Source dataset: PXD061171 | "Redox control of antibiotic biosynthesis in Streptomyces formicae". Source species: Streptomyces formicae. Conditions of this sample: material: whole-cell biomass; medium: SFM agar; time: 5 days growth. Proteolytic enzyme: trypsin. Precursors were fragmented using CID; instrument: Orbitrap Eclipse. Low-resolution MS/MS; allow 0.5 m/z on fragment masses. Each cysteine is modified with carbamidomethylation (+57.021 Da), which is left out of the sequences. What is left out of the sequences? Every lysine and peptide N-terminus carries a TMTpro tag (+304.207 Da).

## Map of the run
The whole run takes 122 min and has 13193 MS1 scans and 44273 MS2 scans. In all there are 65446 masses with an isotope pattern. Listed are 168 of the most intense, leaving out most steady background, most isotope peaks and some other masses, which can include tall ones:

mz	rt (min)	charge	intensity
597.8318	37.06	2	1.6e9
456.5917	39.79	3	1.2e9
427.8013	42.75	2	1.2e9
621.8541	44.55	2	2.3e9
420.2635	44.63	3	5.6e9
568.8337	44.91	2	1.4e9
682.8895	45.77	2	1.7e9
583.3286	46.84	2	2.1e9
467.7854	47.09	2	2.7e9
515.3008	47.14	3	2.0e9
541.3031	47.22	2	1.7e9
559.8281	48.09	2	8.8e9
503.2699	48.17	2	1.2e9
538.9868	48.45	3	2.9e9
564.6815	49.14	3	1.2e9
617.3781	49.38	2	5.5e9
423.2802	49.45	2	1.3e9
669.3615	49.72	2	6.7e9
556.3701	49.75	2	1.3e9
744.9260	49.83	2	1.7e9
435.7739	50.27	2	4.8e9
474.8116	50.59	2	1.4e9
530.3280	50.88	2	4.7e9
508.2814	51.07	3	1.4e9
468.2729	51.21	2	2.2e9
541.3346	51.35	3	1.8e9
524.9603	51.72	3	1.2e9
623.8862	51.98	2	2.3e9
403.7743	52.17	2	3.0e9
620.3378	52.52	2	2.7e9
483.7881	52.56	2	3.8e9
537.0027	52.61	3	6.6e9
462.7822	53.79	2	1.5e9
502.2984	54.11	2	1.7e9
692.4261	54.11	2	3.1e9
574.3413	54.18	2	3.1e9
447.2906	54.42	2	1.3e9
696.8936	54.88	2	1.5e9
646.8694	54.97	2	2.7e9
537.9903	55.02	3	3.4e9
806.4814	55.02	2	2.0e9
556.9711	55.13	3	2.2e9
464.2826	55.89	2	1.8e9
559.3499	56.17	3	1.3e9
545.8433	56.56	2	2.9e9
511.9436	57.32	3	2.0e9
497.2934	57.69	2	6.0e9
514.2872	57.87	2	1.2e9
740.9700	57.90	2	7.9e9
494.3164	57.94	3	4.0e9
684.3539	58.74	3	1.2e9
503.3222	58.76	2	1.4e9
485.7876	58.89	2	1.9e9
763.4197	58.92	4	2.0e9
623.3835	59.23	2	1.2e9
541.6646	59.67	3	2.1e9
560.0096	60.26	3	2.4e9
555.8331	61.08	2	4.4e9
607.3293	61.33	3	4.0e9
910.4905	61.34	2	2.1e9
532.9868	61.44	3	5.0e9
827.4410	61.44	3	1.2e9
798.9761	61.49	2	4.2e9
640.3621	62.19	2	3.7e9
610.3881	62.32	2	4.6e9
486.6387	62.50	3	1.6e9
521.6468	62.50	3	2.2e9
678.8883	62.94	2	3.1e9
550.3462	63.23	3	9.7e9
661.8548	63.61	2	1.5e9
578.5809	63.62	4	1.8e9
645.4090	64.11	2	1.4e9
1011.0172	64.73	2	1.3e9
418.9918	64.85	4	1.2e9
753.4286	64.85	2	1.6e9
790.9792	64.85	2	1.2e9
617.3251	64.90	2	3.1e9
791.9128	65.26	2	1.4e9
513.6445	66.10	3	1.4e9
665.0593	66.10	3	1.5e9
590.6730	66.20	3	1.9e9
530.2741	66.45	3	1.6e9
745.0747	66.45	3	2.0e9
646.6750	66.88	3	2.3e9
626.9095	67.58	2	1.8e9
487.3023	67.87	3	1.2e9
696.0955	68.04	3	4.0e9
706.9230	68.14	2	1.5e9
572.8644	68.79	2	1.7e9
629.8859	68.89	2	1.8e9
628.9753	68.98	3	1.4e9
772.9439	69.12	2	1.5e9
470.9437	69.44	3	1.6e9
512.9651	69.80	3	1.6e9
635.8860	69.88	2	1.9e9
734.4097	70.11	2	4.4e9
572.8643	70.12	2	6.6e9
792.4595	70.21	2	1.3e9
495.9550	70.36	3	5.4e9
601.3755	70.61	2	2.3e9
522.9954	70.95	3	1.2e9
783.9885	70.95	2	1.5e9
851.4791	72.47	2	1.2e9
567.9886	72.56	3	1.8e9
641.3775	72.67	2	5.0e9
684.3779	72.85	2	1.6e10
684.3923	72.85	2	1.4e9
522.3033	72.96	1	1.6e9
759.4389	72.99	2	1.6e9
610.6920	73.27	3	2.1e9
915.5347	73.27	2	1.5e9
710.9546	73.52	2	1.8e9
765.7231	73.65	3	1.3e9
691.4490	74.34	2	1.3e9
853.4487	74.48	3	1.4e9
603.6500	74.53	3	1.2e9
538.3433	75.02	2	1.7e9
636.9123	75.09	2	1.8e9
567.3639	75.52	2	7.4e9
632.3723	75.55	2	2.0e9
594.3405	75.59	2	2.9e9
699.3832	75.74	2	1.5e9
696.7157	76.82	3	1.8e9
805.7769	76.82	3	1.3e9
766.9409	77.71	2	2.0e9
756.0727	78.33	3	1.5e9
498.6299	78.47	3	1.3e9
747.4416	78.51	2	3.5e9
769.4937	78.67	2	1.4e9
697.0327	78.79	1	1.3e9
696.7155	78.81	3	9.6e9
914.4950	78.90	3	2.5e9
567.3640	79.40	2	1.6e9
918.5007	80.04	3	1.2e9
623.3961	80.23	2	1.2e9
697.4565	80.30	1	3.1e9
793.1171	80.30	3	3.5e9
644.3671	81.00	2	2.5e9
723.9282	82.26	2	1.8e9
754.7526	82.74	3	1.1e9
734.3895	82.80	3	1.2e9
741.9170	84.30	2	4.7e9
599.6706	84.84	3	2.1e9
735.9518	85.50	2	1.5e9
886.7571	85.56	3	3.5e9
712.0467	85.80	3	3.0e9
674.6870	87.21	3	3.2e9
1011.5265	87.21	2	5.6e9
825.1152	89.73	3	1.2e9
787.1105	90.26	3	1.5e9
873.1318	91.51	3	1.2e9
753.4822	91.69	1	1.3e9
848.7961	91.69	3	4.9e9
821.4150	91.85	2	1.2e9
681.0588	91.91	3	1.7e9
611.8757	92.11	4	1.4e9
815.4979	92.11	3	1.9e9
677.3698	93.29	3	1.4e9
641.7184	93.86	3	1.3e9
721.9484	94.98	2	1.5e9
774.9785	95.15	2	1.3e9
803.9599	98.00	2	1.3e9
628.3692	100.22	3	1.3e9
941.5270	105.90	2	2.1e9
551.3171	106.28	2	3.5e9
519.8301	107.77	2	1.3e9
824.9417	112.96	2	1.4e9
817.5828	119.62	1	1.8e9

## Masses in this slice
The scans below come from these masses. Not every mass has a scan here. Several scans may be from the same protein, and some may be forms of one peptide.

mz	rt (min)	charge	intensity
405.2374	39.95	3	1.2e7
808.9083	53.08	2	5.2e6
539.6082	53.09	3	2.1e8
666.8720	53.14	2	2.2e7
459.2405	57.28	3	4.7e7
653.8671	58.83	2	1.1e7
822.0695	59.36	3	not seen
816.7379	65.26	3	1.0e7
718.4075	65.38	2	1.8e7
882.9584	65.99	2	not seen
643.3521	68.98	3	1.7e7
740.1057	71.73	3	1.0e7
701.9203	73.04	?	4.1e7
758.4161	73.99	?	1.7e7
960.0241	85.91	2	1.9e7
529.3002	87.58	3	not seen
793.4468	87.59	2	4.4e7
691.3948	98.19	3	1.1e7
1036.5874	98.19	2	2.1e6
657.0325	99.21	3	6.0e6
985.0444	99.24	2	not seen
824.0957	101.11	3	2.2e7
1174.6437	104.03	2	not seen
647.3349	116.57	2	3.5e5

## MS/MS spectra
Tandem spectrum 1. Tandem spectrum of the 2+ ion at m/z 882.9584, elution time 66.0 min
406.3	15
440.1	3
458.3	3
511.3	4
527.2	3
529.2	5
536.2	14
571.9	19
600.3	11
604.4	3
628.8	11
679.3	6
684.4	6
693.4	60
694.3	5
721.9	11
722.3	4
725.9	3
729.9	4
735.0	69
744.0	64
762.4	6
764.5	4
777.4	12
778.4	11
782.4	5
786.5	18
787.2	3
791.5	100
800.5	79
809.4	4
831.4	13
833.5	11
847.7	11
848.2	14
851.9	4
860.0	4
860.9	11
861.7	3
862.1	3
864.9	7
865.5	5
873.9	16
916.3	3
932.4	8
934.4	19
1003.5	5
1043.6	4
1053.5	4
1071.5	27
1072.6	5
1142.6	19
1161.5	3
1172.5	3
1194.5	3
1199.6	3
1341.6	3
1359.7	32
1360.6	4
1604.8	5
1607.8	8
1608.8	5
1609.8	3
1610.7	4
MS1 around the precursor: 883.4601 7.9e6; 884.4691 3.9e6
Annotation: 831.4 is y8+ | 932.4 is y9+ +T | 1003.5 is y10+ +A | 1161.5 is y12+ +GT | 1359.7 is y14+ +PT | 406.3 is b1+ +T | 604.4 is b3+ +PT | 762.4 is b5+ +GT | 833.5 is b6+ +A | 934.4 is b7+ +T | 1071.5 is b8+ +H | 536.2 is b8++ | 1142.6 is b9+ +A | 571.9 is b9++ | 1199.6 is b10+ +G | 600.3 is b10++ | 628.8 is b11++ +G | 693.4 is b12++ +E | 744.0 is b13++ +T | 800.5 is b14++ +L | 1341.6 is y14-H2O+ | 1053.5 is b8-H2O+ | 735.0 is b13-H2O++ | 791.5 is b14-H2O++ | 1043.6 is a8+ | 873.9 is precursor-H2O++ | 1072.6 is b8+ isotope | 1360.6 is y14+ isotope
Leading candidate: TPTGTATHAGGETLF 0.99
From: Choice-of-anchor A family protein (KY5_0764, A0A291Q2F1)

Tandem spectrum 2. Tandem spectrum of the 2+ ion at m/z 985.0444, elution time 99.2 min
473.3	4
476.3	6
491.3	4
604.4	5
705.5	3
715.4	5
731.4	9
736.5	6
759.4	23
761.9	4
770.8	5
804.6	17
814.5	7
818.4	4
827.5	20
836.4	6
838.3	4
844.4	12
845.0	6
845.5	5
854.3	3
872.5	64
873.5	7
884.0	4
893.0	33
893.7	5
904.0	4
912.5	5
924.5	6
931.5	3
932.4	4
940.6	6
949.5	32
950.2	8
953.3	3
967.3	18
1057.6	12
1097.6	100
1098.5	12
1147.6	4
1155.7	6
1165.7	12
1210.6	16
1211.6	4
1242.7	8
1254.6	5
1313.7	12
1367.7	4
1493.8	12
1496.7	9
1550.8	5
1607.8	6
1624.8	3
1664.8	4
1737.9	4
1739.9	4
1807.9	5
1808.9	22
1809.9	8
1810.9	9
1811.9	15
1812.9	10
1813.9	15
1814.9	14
Annotation: 473.3 is y4+ | 715.4 is y6+ +LE | 814.5 is y7+ +V | 1097.6 is y10+ +PGE | 1210.6 is y11+ +L | 1493.8 is y13+ +PW | 1550.8 is y14+ +G | 804.6 is y15++ +G | 476.3 is b3+ +GGG | 759.4 is b5+ +PW | 872.5 is b6+ +L | 1155.7 is b9+ +PGE | 1254.6 is b10+ +V | 1367.7 is b11+ +L | 1496.7 is b12+ +E | 1624.8 is b13+ +Q | 1737.9 is b14+ +L | 731.4 is a5+ | 844.4 is a6+ | 873.5 is b6+ isotope | 1098.5 is y10+ isotope | 1211.6 is y11+ isotope
Leading candidate: GGGPWLPGEVLEQLGR 0.99
From: Putative serine/threonine protein kinase (KY5_3665, A0A291QB31)

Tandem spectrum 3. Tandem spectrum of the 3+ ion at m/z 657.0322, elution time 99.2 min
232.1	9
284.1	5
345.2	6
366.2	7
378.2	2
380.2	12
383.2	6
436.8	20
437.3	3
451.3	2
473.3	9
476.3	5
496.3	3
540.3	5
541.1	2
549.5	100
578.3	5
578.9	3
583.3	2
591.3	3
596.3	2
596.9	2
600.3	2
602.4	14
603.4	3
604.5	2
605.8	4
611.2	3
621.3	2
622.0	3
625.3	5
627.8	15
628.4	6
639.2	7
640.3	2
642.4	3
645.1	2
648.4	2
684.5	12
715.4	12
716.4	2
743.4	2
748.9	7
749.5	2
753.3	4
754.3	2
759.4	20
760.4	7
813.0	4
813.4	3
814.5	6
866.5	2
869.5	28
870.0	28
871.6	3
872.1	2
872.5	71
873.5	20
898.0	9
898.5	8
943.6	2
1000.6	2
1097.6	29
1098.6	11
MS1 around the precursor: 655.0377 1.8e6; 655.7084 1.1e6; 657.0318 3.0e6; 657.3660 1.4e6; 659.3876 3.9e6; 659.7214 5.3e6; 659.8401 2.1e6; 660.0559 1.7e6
The same neutral mass as scan 2, in a different charge state and at about the same time. Shared peaks include that scan's b3+, b5+, b6+, y4+, y6+, y7+ and y10+.
Annotation: 232.1 is y2+ +GR | 345.2 is y3+ +L | 473.3 is y4+ +Q | 602.4 is y5+ +E | 715.4 is y6+ +L | 814.5 is y7+ +V | 943.6 is y8+ +E | 1000.6 is y9+ +G | 1097.6 is y10+ +P | 549.5 is y10++ | 605.8 is y11++ +L | 476.3 is b3+ +GGG | 759.4 is b5+ +PW | 380.2 is b5++ | 872.5 is b6+ +L | 436.8 is b6++ | 578.3 is b9++ +PGE | 627.8 is b10++ +V | 684.5 is b11++ +L | 748.9 is b12++ +E | 813.0 is b13++ +Q | 870.0 is b14++ +L | 898.0 is b15++ +G | 603.4 is y5+ isotope | 716.4 is y6+ isotope | 760.4 is b5+ isotope | 873.5 is b6+ isotope | 1098.6 is y10+ isotope
Leading candidate: GGGPWLPGEVLEQLGR 0.99
From: Putative serine/threonine protein kinase (KY5_3665, A0A291QB31)

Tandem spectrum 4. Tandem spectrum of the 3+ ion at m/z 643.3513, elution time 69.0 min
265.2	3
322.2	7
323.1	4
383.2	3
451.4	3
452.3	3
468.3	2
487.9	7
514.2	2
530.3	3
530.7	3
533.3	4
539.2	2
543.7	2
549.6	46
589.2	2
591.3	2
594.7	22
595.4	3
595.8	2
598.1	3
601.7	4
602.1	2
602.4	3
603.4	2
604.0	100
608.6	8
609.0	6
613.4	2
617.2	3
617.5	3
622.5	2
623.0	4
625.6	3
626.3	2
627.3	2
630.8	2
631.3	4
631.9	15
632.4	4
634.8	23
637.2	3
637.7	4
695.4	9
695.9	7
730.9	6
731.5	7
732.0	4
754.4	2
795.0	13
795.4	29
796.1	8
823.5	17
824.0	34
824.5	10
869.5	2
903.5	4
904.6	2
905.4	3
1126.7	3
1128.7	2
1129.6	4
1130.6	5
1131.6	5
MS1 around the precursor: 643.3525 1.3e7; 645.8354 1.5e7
Annotation: 468.3 is y4+ | 695.4 is b7++ | 730.9 is b8++ +A | 795.4 is b9++ +Q | 824.0 is b10++ +G | 265.2 is y2-H2O+ | 322.2 is y3-H2O+
Leading candidate: KFAAYAEAQGYT 0.90
From: Secreted tripeptidyl aminopeptidase (KY5_2903c, A0A291Q868)

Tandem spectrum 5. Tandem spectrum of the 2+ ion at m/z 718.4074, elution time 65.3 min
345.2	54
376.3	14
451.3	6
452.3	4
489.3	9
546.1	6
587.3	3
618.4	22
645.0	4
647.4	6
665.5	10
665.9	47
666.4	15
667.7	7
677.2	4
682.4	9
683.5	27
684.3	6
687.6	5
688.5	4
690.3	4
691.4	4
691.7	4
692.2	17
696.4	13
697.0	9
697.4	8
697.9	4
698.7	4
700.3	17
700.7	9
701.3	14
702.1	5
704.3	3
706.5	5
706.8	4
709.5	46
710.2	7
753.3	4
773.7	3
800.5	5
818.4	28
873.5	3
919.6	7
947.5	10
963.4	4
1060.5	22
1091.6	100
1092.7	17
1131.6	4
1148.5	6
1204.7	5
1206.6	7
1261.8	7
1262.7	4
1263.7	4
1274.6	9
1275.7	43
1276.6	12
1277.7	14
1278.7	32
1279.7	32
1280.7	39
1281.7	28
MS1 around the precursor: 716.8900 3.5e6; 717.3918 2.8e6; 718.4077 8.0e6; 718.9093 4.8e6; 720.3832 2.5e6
Annotation: 345.2 is y3+ +GLR | 818.4 is y8+ | 947.5 is y9+ +E | 1060.5 is y10+ +L | 376.3 is b1+ +A | 489.3 is b2+ +L | 919.6 is b6+ | 1091.6 is b8+ +GD | 1148.5 is b9+ +G | 1261.8 is b10+ +L | 700.3 is y7-NH3+ | 691.4 is a4+ | 618.4 is b3+ or y6+ | 709.5 is precursor-H2O++ | 1092.7 is b8+ isotope | 1262.7 is b10+ isotope
Leading candidate: ALETVTGDGLR 0.99
From: Putative serine/threonine protein kinase (KY5_3665, A0A291QB31)

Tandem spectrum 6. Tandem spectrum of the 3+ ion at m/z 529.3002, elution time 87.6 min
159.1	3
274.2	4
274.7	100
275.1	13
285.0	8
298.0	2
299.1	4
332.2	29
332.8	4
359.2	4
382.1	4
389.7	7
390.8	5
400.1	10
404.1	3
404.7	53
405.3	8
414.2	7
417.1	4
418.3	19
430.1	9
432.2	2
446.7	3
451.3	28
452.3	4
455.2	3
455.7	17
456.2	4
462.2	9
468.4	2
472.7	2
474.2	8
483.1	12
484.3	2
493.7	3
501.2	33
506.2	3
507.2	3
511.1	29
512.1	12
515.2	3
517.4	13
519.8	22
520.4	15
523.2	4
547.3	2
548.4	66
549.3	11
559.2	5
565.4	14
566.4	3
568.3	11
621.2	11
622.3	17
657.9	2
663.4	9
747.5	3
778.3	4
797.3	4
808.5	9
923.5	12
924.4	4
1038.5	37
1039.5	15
Annotation: 451.3 is y1+ +K | 548.4 is y2+ +P | 274.7 is y2++ | 663.4 is y3+ +D | 332.2 is y3++ | 778.3 is y4+ +D | 389.7 is y4++ | 483.1 is y5++ +W | 418.3 is b1+ +L | 565.4 is b2+ +F | 622.3 is b3+ +G | 808.5 is b4+ +W | 404.7 is b4++ | 923.5 is b5+ +D | 462.2 is b5++ | 1038.5 is b6+ +D | 519.8 is b6++ | 568.3 is b7++ +P | 547.3 is b2-H2O+ | 511.1 is y6++ or b6-H2O++ | 159.1 is imm W | 452.3 is y1+ isotope | 549.3 is y2+ isotope | 566.4 is b2+ isotope | 924.4 is b5+ isotope | 1039.5 is b6+ isotope
Leading candidate: LFGWDDPK 0.99
From: DUF2867 domain-containing protein (KY5_5395c, A0A291QG29)

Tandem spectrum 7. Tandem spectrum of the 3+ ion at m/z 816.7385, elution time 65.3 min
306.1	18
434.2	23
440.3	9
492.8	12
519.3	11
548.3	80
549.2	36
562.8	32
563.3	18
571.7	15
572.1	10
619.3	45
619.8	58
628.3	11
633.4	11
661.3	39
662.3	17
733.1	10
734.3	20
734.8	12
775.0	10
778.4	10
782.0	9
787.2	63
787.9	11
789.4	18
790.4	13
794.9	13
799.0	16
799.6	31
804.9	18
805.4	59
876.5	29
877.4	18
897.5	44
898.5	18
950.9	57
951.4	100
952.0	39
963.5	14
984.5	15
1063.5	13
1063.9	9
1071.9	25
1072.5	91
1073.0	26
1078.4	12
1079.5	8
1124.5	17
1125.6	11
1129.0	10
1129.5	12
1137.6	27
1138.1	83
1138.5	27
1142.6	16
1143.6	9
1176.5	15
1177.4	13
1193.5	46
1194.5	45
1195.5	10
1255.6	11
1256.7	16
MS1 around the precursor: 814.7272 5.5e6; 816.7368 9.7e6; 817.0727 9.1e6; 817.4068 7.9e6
Annotation: 306.1 is y2+ +MR | 434.2 is y3+ +Q | 548.3 is y4+ +N | 661.3 is y5+ +L | 789.4 is y6+ +Q | 876.5 is y7+ +S | 963.5 is y8+ +S | 1078.4 is y9+ +D | 1193.5 is y10+ +D | 733.1 is y13++ +GTI | 519.3 is b2+ +TI | 633.4 is b3+ +N | 897.5 is b5+ +TY | 984.5 is b6+ +S | 1142.6 is b8+ +GT | 1255.6 is b9+ +I | 628.3 is b9++ | 787.2 is b12++ +DDS | 951.4 is b15++ +SQL | 1072.5 is b17++ +NQ | 1137.6 is b18++ +M | 1176.5 is y10-NH3+ | 1124.5 is b8-H2O+ | 619.3 is b9-H2O++ | 734.3 is b11-H2O++ or b4+ | 549.2 is y4+ isotope | 662.3 is y5+ isotope | 877.4 is y7+ isotope | 898.5 is b5+ isotope | 1079.5 is y9+ isotope | 1125.6 is b8-H2O+ isotope | 1143.6 is b8+ isotope | 1177.4 is y10-NH3+ isotope
Leading candidate: TINTYSGTIDDSSQLNQMR 0.99
From: Choice-of-anchor A family protein (KY5_0764, A0A291Q2F1)

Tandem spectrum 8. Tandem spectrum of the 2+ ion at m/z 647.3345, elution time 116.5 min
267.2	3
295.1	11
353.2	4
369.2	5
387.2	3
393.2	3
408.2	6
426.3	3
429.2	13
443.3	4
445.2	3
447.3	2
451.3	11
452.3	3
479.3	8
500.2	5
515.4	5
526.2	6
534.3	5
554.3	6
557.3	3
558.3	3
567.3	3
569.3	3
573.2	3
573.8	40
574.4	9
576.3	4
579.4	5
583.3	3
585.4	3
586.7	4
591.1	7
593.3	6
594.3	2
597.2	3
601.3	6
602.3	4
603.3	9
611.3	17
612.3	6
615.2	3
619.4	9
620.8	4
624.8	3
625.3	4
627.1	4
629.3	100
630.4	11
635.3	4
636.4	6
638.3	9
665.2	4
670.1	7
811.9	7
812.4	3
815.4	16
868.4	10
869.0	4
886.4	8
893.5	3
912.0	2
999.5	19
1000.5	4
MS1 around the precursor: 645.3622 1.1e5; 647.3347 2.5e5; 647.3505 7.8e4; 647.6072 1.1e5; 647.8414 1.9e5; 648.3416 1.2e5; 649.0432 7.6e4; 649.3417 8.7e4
Annotation: -
Leading candidate: no peptide assigned

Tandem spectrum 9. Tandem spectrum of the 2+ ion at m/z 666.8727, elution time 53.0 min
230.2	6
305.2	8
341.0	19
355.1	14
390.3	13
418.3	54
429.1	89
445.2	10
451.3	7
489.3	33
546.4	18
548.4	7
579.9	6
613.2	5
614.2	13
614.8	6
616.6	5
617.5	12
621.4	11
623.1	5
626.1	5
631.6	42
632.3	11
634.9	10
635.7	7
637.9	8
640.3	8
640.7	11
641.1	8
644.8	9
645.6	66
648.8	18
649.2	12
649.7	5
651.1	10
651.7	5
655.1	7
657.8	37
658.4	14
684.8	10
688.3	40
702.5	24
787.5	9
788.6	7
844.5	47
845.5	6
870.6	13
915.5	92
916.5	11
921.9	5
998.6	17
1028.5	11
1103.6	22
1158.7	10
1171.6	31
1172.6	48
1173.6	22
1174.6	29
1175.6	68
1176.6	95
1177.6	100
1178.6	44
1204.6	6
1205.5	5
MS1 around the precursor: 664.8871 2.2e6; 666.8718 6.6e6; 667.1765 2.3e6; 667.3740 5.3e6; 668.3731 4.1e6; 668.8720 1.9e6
Annotation: 688.3 is y6+ | 787.5 is y7+ +V | 844.5 is y8+ +G | 915.5 is y9+ +A | 418.3 is b1+ +L | 489.3 is b2+ +A | 546.4 is b3+ +G | 645.6 is b4+ +V | 702.5 is b5+ +G | 870.6 is b7+ +PA | 998.6 is b8+ +Q | 1158.7 is b9+ +C | 445.2 is y3-H2O+ | 614.2 is y5-NH3+ | 390.3 is a1+ | 617.5 is a4+ | 657.8 is precursor-H2O++ | 845.5 is y8+ isotope | 916.5 is y9+ isotope
Leading candidate: LAGVGPAQCR 0.99
From: Secreted tripeptidyl aminopeptidase (KY5_2903c, A0A291Q868)

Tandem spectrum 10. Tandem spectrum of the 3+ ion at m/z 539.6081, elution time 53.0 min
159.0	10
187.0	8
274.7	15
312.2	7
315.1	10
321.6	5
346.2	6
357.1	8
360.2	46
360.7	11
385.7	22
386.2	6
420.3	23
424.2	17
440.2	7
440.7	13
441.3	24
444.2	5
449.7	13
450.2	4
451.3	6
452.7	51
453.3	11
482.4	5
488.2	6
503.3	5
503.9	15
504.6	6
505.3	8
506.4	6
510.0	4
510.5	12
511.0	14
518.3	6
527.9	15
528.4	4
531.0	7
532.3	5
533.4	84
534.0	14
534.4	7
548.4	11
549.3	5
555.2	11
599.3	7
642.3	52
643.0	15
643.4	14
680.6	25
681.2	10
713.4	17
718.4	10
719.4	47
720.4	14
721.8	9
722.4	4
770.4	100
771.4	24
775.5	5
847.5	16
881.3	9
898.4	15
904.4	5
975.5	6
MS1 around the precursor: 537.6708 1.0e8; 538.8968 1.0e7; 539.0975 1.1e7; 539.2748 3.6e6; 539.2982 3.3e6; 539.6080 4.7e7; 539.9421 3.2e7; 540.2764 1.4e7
Annotation: 312.2 is y2+ +HR | 440.2 is y3+ +Q | 555.2 is y4+ +D | 642.3 is y5+ +S | 321.6 is y5++ | 713.4 is y6+ +A | 357.1 is y6++ | 770.4 is y7+ +G | 385.7 is y7++ | 898.4 is y8+ +Q | 449.7 is y8++ | 599.3 is y10++ +IW | 420.3 is b1+ +D | 533.4 is b2+ +I | 719.4 is b3+ +W | 360.2 is b3++ | 847.5 is b4+ +Q | 904.4 is b5+ +G | 452.7 is b5++ | 975.5 is b6+ +A | 488.2 is b6++ | 721.8 is b10++ | 440.7 is y8-H2O++ | 505.3 is a2+ | 159.0 is imm W | 720.4 is b3+ isotope | 771.4 is y7+ isotope
Leading candidate: DIWQGASDQHR 0.99
From: Secreted tripeptidyl aminopeptidase (KY5_2903c, A0A291Q868)

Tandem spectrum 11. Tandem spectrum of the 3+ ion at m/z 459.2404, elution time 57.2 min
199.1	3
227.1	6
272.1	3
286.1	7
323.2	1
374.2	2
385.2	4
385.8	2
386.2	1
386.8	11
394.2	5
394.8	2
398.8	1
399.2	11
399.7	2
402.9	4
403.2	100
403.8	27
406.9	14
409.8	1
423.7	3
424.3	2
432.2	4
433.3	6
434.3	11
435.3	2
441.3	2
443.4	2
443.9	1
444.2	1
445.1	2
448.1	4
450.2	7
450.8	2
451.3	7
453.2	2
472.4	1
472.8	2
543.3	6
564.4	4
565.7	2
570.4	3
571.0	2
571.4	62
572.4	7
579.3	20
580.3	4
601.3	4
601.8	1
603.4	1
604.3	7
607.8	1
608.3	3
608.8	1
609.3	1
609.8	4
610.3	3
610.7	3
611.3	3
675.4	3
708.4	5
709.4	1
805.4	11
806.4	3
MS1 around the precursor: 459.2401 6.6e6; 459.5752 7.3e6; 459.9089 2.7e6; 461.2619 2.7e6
Annotation: 432.2 is y3+ +WAR | 579.3 is y4+ +F | 708.4 is y5+ +E | 805.4 is y6+ +P | 403.2 is y6++ | 434.3 is b1+ +E | 571.4 is b2+ +H | 399.2 is b4++ +PE | 601.3 is b7++ +FWA | 543.3 is a2+ | 435.3 is b1+ isotope | 572.4 is b2+ isotope | 580.3 is y4+ isotope | 709.4 is y5+ isotope | 806.4 is y6+ isotope
Leading candidate: EHPEFWAR 0.99
From: TPR repeat protein (KY5_6180, A0A291QI13)

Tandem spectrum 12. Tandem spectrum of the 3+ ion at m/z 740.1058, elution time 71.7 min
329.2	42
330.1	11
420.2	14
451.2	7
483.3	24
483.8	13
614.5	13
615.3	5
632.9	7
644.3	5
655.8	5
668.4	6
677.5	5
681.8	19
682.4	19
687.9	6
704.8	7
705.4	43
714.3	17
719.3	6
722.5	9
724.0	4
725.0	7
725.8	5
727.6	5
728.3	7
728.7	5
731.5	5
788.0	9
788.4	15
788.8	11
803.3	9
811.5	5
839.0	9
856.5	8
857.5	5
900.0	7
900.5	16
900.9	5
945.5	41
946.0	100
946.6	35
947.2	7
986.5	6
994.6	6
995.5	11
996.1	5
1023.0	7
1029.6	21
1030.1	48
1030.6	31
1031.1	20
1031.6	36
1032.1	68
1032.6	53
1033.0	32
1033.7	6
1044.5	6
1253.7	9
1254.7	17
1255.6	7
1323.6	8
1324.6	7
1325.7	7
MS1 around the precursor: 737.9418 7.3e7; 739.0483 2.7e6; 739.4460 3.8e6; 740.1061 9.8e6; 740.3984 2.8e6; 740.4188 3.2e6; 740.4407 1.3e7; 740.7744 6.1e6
Annotation: 329.2 is y3+ +GPR | 644.3 is y6+ +TVD | 856.5 is y8+ +LV | 1253.7 is y12+ | 900.5 is y14++ +LK | 420.2 is b1+ +D | 483.3 is b3++ +LK | 681.8 is b7++ | 788.4 is b9++ +LV | 839.0 is b10++ +T | 946.0 is b12++ +VD | 857.5 is y8+ isotope
Leading candidate: DLKPSNVLVTVDGPR 0.98
From: Putative serine/threonine protein kinase (KY5_3665, A0A291QB31)

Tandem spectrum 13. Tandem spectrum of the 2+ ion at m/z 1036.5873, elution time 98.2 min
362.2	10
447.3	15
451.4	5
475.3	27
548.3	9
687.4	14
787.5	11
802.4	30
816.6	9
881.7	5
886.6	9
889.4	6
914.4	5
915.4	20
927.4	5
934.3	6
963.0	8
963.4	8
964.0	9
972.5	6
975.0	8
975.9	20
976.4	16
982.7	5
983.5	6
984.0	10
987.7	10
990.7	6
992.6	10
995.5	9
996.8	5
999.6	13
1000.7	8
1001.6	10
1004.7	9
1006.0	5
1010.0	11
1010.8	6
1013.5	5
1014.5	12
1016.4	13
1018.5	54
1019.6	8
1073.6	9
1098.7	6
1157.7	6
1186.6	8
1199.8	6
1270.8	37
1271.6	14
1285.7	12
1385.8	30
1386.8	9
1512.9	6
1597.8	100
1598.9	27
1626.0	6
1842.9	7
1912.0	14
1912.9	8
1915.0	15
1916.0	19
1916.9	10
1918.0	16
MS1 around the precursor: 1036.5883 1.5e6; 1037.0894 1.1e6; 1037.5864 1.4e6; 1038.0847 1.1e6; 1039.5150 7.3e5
Annotation: 447.3 is y4+ | 787.5 is y7+ +NIL | 886.6 is y8+ +V | 999.6 is y9+ +L | 1098.7 is y10+ +V | 1199.8 is y11+ +T | 1270.8 is y12+ +A | 1385.8 is y13+ +D | 1597.8 is y15+ +PD | 362.2 is b1+ +G | 475.3 is b2+ +I | 687.4 is b4+ +PD | 802.4 is b5+ +D | 1073.6 is b8+ +ATV | 1186.6 is b9+ +L | 1285.7 is b10+ +V | 1512.9 is b12+ +NI | 1626.0 is b13+ +L | 982.7 is y9-NH3+ | 1000.7 is y9+ isotope | 1271.6 is y12+ isotope | 1386.8 is y13+ isotope | 1598.9 is y15+ isotope
Leading candidate: GIPDDATVLVNILGTNR 0.99
From: Choice-of-anchor A family protein (KY5_0764, A0A291Q2F1)

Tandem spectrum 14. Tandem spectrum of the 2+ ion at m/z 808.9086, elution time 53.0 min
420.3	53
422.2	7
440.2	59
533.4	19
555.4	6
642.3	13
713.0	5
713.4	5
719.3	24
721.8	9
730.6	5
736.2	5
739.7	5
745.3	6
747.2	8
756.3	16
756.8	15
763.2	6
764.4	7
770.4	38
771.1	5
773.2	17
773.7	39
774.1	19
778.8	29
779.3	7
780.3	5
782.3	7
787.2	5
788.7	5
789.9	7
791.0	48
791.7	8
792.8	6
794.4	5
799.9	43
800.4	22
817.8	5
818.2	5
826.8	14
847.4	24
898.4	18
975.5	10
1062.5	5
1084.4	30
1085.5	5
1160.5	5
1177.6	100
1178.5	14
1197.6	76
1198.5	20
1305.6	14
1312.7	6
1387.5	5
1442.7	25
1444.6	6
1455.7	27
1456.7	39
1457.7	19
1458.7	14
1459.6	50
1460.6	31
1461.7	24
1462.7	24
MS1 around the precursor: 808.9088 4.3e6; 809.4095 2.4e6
The same neutral mass as scan 10, at another charge and at about the same time. The peaks in common include that scan's b3+, b4+, b6+, y3+, y4+, y5+, y7+ and y8+.
Annotation: 440.2 is y3+ +QHR | 555.4 is y4+ +D | 642.3 is y5+ +S | 770.4 is y7+ +GA | 898.4 is y8+ +Q | 1084.4 is y9+ +W | 1197.6 is y10+ +I | 420.3 is b1+ +D | 533.4 is b2+ +I | 719.3 is b3+ +W | 847.4 is b4+ +Q | 975.5 is b6+ +GA | 1062.5 is b7+ +S | 1177.6 is b8+ +D | 1305.6 is b9+ +Q | 1442.7 is b10+ +H | 422.2 is y3-H2O+ | 1160.5 is b8-NH3+ | 799.9 is precursor-H2O++ | 1085.5 is y9+ isotope | 1178.5 is b8+ isotope | 1198.5 is y10+ isotope
Leading candidate: DIWQGASDQHR 0.99
From: Secreted tripeptidyl aminopeptidase (KY5_2903c, A0A291Q868)

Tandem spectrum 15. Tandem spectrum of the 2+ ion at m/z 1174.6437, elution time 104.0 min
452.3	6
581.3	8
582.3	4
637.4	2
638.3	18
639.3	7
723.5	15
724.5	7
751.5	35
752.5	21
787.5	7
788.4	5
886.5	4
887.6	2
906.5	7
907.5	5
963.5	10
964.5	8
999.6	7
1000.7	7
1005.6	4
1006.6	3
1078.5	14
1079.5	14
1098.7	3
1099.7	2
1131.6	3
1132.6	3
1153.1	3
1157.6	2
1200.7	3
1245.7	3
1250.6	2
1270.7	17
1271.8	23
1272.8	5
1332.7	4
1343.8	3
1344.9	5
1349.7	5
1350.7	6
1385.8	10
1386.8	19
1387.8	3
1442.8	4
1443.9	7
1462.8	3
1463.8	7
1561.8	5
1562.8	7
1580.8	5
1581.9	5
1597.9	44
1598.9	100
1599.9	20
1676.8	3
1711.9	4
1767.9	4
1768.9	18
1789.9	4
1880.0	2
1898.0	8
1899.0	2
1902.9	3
Against scan 13, this peptide measures about 276.11 Da heavier. Shared peaks include that scan's y7+, y8+, y9+, y10+, y12+, y13+ and y15+. Shifted by that mass: scan 13's b1+ to 638.3 (b3+ here), b2+ to 751.5 (b4+ here), b4+ to 963.5 (b6+ here), b5+ to 1078.5 (b7+ here), b8+ to 1349.7 (b10+ here).
Annotation: 787.5 is y7+ | 886.5 is y8+ +V | 999.6 is y9+ +L | 1098.7 is y10+ +V | 1270.7 is y12+ +AT | 1385.8 is y13+ +D | 1597.9 is y15+ +PD | 1767.9 is y17+ +GI | 452.3 is b1+ +F | 581.3 is b2+ +E | 638.3 is b3+ +G | 751.5 is b4+ +I | 963.5 is b6+ +PD | 1078.5 is b7+ +D | 1250.6 is b9+ +AT | 1349.7 is b10+ +V | 1462.8 is b11+ +L | 1561.8 is b12+ +V | 1580.8 is y15-NH3+ | 1880.0 is y18-NH3+ | 1131.6 is b8-H2O+ | 1332.7 is b10-NH3+ | 723.5 is a4+ | 639.3 is b3+ isotope | 752.5 is b4+ isotope | 887.6 is y8+ isotope | 964.5 is b6+ isotope | 1099.7 is y10+ isotope | 1581.9 is y15-NH3+ isotope
Leading candidate: FEGIPDDATVLVNILGTNR 0.99
From: Choice-of-anchor A family protein (KY5_0764, A0A291Q2F1)

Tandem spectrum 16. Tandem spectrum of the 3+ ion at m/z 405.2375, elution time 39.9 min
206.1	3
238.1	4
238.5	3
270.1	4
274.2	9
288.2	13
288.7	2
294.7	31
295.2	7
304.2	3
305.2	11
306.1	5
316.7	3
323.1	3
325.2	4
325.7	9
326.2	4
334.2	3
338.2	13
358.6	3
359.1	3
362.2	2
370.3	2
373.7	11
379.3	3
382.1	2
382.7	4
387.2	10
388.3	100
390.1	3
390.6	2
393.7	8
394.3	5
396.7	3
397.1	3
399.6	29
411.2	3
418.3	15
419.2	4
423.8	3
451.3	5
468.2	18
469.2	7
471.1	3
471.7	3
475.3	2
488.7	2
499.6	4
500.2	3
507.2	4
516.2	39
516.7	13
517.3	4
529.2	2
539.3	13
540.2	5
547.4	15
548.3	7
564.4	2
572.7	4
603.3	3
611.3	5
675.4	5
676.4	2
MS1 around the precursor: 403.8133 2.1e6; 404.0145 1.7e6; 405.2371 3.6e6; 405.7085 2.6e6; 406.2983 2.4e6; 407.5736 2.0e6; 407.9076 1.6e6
Annotation: 274.2 is y2+ +VR | 411.2 is y3+ +H | 468.2 is y4+ +G | 539.3 is y5+ +A | 418.3 is b1+ +L | 547.4 is b2+ +E | 675.4 is b3+ +Q | 338.2 is b3++ | 373.7 is b4++ +A | 399.6 is precursor-H2O+++ | 419.2 is b1+ isotope | 469.2 is y4+ isotope | 540.2 is y5+ isotope | 548.3 is b2+ isotope | 676.4 is b3+ isotope
Leading candidate: LEQAGHVR 0.99
From: Regulatory protein, MarR (KY5_1782, A0A291Q4U1)

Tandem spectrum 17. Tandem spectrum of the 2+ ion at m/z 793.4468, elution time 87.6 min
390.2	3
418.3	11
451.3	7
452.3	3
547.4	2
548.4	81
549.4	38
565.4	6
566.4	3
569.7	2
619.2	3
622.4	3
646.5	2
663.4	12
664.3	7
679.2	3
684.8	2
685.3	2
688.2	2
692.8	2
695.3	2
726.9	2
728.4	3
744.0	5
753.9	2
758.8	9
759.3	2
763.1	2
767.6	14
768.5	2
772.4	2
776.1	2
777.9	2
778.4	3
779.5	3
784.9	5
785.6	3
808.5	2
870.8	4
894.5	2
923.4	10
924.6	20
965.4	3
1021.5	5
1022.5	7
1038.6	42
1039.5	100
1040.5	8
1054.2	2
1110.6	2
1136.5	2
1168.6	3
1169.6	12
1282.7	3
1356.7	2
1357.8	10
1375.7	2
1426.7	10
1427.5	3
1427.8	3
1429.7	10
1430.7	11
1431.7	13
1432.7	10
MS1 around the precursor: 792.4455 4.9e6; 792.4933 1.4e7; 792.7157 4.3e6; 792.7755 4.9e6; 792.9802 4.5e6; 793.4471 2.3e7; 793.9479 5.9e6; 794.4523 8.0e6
Same neutral mass as scan 6, in a different charge state and at about the same time. The peaks in common include scan 6's b3+, b4+, b5+, b6+, y1+, y2+, y3+ and y4+.
Annotation: 451.3 is y1+ +K | 548.4 is y2+ +P | 663.4 is y3+ +D | 778.4 is y4+ +D | 1021.5 is y6+ +GW | 1168.6 is y7+ +F | 418.3 is b1+ +L | 565.4 is b2+ +F | 622.4 is b3+ +G | 808.5 is b4+ +W | 923.4 is b5+ +D | 1038.6 is b6+ +D | 646.5 is y3-NH3+ | 547.4 is b2-H2O+ | 549.4 is y2+ isotope
Leading candidate: LFGWDDPK 0.99
From: DUF2867 domain-containing protein (KY5_5395c, A0A291QG29)

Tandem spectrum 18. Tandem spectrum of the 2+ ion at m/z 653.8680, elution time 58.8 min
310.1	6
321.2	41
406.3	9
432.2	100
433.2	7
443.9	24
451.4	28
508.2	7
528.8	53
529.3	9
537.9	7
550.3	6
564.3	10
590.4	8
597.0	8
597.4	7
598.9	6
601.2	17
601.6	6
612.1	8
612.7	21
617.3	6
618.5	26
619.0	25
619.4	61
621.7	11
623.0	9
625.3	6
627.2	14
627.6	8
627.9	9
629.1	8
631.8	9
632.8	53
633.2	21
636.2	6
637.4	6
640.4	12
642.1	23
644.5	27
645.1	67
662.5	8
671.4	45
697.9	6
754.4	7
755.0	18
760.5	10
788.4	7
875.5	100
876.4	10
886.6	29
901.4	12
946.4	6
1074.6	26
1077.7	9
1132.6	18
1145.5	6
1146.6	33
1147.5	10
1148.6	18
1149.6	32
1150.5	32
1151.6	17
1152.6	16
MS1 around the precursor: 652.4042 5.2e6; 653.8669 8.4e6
Annotation: 432.2 is y4+ | 788.4 is y8+ | 901.4 is y9+ +L | 451.4 is y9++ | 406.3 is b1+ +T | 590.4 is b3+ +LA | 760.5 is b5+ +GL | 875.5 is b6+ +D | 946.4 is b7+ +A | 1132.6 is b9+ +GE | 529.3 is y5-H2O+ | 619.4 is a4+ | 645.1 is precursor-H2O++ | 433.2 is y4+ isotope | 876.4 is b6+ isotope
Leading candidate: TLAGLDAGER 0.99
From: Regulatory protein, MarR (KY5_1782, A0A291Q4U1)

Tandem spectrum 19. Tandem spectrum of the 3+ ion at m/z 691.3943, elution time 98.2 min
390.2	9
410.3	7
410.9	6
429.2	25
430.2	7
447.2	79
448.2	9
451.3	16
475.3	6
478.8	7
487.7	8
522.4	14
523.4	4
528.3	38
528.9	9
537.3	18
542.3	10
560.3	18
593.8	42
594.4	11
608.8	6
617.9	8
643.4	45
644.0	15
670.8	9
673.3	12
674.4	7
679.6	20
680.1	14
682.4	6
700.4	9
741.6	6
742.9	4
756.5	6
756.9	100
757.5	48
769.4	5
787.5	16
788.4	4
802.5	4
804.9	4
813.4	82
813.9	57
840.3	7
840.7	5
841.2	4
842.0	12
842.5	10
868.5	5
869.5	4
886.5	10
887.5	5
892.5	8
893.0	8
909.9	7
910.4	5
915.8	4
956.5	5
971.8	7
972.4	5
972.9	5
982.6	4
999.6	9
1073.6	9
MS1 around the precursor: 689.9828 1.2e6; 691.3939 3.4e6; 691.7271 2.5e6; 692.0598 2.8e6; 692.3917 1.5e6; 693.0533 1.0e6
Same neutral mass as scan 13, in a different charge state and at about the same time. Recurring here: scan 13's b2+, b5+, b8+, y4+, y7+, y8+ and y9+.
Annotation: 390.2 is y3+ +TNR | 447.2 is y4+ +G | 560.3 is y5+ +L | 673.3 is y6+ +I | 787.5 is y7+ +N | 886.5 is y8+ +V | 999.6 is y9+ +L | 475.3 is b2+ +GI | 802.5 is b5+ +PDD | 1073.6 is b8+ +ATV | 537.3 is b8++ | 593.8 is b9++ +L | 643.4 is b10++ +V | 700.4 is b11++ +N | 756.9 is b12++ +I | 813.4 is b13++ +L | 842.0 is b14++ +G | 892.5 is b15++ +T | 429.2 is y4-H2O+ | 542.3 is y5-H2O+ | 769.4 is y7-H2O+ | 868.5 is y8-H2O+ | 982.6 is y9-NH3+ | 956.5 is b7-H2O+ | 528.3 is b8-H2O++ | 448.2 is y4+ isotope | 788.4 is y7+ isotope | 887.5 is y8+ isotope
Leading candidate: GIPDDATVLVNILGTNR 0.99
From: Choice-of-anchor A family protein (KY5_0764, A0A291Q2F1)

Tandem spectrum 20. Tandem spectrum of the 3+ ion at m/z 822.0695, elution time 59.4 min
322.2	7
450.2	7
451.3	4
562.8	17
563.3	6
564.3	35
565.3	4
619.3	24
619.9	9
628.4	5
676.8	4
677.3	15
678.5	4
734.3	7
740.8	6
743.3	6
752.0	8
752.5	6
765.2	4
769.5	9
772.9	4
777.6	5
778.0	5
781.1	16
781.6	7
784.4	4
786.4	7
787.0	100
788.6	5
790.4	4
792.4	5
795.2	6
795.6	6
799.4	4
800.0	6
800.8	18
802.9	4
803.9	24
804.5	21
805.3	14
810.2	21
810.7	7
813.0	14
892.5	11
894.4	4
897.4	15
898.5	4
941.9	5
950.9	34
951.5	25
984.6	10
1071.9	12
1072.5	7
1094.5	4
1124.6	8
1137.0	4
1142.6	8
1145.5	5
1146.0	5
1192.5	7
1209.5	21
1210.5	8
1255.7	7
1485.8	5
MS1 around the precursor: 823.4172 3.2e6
Against scan 7, the neutral mass is about 15.99 Da heavier. Shared peaks include that scan's b5+, b6+, b8+, b9+, b9++ and b12++. Moved by the same mass, divided by the ion's charge: that scan's b18++ to 1145.5, y2+ to 322.2, y3+ to 450.2, y4+ to 564.3, y5+ to 677.3.
Annotation: 322.2 is y2+ +M(+15.99)R | 450.2 is y3+ +Q | 564.3 is y4+ +N | 677.3 is y5+ +L | 892.5 is y7+ +SQ | 1094.5 is y9+ +DS | 1209.5 is y10+ +D | 740.8 is y13++ +GTI | 784.4 is y14++ +S | 897.4 is b5+ | 984.6 is b6+ +S | 1142.6 is b8+ +GT | 1255.7 is b9+ +I | 628.4 is b9++ | 1485.8 is b11+ +DD | 743.3 is b11++ | 787.0 is b12++ +S | 894.4 is b14++ +SQ | 950.9 is b15++ +L | 1071.9 is b17++ +NQ | 1145.5 is b18++ +M(+15.99) | 1192.5 is y10-NH3+ | 1124.6 is b8-H2O+ | 619.3 is b9-H2O++ | 676.8 is b10-H2O++ | 778.0 is b12-H2O++ | 941.9 is b15-H2O++ | 565.3 is y4+ isotope | 678.5 is y5+ isotope | 898.5 is b5+ isotope | 1210.5 is y10+ isotope
Leading candidate: TINTYSGTIDDSSQLNQM(+15.99)R 0.99
From: Choice-of-anchor A family protein (KY5_0764, A0A291Q2F1)

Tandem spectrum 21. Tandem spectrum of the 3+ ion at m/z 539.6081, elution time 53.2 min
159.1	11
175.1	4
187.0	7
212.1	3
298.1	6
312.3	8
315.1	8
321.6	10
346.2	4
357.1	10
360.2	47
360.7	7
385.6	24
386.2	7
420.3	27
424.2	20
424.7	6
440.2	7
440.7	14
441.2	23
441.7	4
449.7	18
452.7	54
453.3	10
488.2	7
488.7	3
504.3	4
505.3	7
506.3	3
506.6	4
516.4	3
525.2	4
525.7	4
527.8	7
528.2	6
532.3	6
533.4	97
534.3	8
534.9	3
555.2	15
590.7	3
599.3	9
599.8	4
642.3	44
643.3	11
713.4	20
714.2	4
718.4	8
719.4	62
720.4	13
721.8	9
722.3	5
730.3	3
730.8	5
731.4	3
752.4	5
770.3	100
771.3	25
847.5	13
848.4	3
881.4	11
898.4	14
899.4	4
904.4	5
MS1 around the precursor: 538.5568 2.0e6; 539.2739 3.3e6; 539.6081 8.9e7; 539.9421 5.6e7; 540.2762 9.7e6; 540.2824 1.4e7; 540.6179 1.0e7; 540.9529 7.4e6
Same precursor as scan 10 and at about the same time. Shared peaks include scan 10's y5++, y6+, y6++, y7+, y7++, y8+, y8++ and y10++.
Annotation: 175.1 is y1+ +R | 312.3 is y2+ +H | 555.2 is y4+ +DQ | 642.3 is y5+ +S | 321.6 is y5++ | 713.4 is y6+ +A | 357.1 is y6++ | 770.3 is y7+ +G | 385.6 is y7++ | 898.4 is y8+ +Q | 449.7 is y8++ | 599.3 is y10++ +IW | 420.3 is b1+ +D | 533.4 is b2+ +I | 719.4 is b3+ +W | 360.2 is b3++ | 847.5 is b4+ +Q | 424.2 is b4++ | 904.4 is b5+ +G | 452.7 is b5++ | 721.8 is b10++ | 881.4 is y8-NH3+ | 505.3 is a2+ | 159.1 is imm W | 534.3 is b2+ isotope | 643.3 is y5+ isotope | 714.2 is y6+ isotope | 720.4 is b3+ isotope | 771.3 is y7+ isotope | 848.4 is b4+ isotope | 899.4 is y8+ isotope
Leading candidate: DIWQGASDQHR 0.99
From: Secreted tripeptidyl aminopeptidase (KY5_2903c, A0A291Q868)

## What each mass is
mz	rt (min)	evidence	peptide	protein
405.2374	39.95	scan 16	LEQAGHVR	Regulatory protein, MarR (A0A291Q4U1)
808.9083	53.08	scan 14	DIWQGASDQHR	Secreted tripeptidyl aminopeptidase (A0A291Q868)
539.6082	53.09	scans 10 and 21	DIWQGASDQHR	Secreted tripeptidyl aminopeptidase (A0A291Q868)
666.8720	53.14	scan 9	LAGVGPAQCR	Secreted tripeptidyl aminopeptidase (A0A291Q868)
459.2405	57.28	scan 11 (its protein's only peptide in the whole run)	EHPEFWAR	TPR repeat protein (A0A291QI13) (rests on one peptide)
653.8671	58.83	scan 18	TLAGLDAGER	Regulatory protein, MarR (A0A291Q4U1)
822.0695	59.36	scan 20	TINTYSGTIDDSSQLNQM(+15.99)R	Choice-of-anchor A family protein (A0A291Q2F1)
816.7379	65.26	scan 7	TINTYSGTIDDSSQLNQMR	Choice-of-anchor A family protein (A0A291Q2F1)
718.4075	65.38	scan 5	ALETVTGDGLR	Putative serine/threonine protein kinase (A0A291QB31)
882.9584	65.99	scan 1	TPTGTATHAGGETLF	Choice-of-anchor A family protein (A0A291Q2F1)
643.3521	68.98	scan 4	KFAAYAEAQGYT	Secreted tripeptidyl aminopeptidase (A0A291Q868)
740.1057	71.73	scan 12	DLKPSNVLVTVDGPR	Putative serine/threonine protein kinase (A0A291QB31)
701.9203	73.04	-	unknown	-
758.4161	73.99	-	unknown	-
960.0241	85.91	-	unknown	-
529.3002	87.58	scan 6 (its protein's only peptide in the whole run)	LFGWDDPK	DUF2867 domain-containing protein (A0A291QG29) (rests on one peptide)
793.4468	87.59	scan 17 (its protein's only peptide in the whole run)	LFGWDDPK	DUF2867 domain-containing protein (A0A291QG29) (rests on one peptide)
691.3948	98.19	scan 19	GIPDDATVLVNILGTNR	Choice-of-anchor A family protein (A0A291Q2F1)
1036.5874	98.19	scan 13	GIPDDATVLVNILGTNR	Choice-of-anchor A family protein (A0A291Q2F1)
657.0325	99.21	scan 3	GGGPWLPGEVLEQLGR	Putative serine/threonine protein kinase (A0A291QB31)
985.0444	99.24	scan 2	GGGPWLPGEVLEQLGR	Putative serine/threonine protein kinase (A0A291QB31)
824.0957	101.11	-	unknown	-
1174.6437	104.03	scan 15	FEGIPDDATVLVNILGTNR	Choice-of-anchor A family protein (A0A291Q2F1)
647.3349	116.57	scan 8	unknown	-

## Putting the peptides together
- Scans 1, 7, 13, 15, 19 and 20: 4 peptides of Choice-of-anchor A family protein (KY5_0764, A0A291Q2F1). These scans cover residues 214-228 and 257-294 of its 828 residues.
- Scans 2, 3, 5 and 12: 3 peptides of Putative serine/threonine protein kinase (KY5_3665, A0A291QB31). These scans cover residues 138-152, 161-171 and 275-290 of its 619 residues.
- Scans 4, 9, 10, 14 and 21: 3 peptides of Secreted tripeptidyl aminopeptidase (KY5_2903c, A0A291Q868). These scans cover residues 155-165, 225-234 and 254-265 of its 483 residues.
- Scans 16 and 18: 2 peptides of Regulatory protein, MarR (KY5_1782, A0A291Q4U1). These scans cover residues 93-100 and 137-146 of its 184 residues.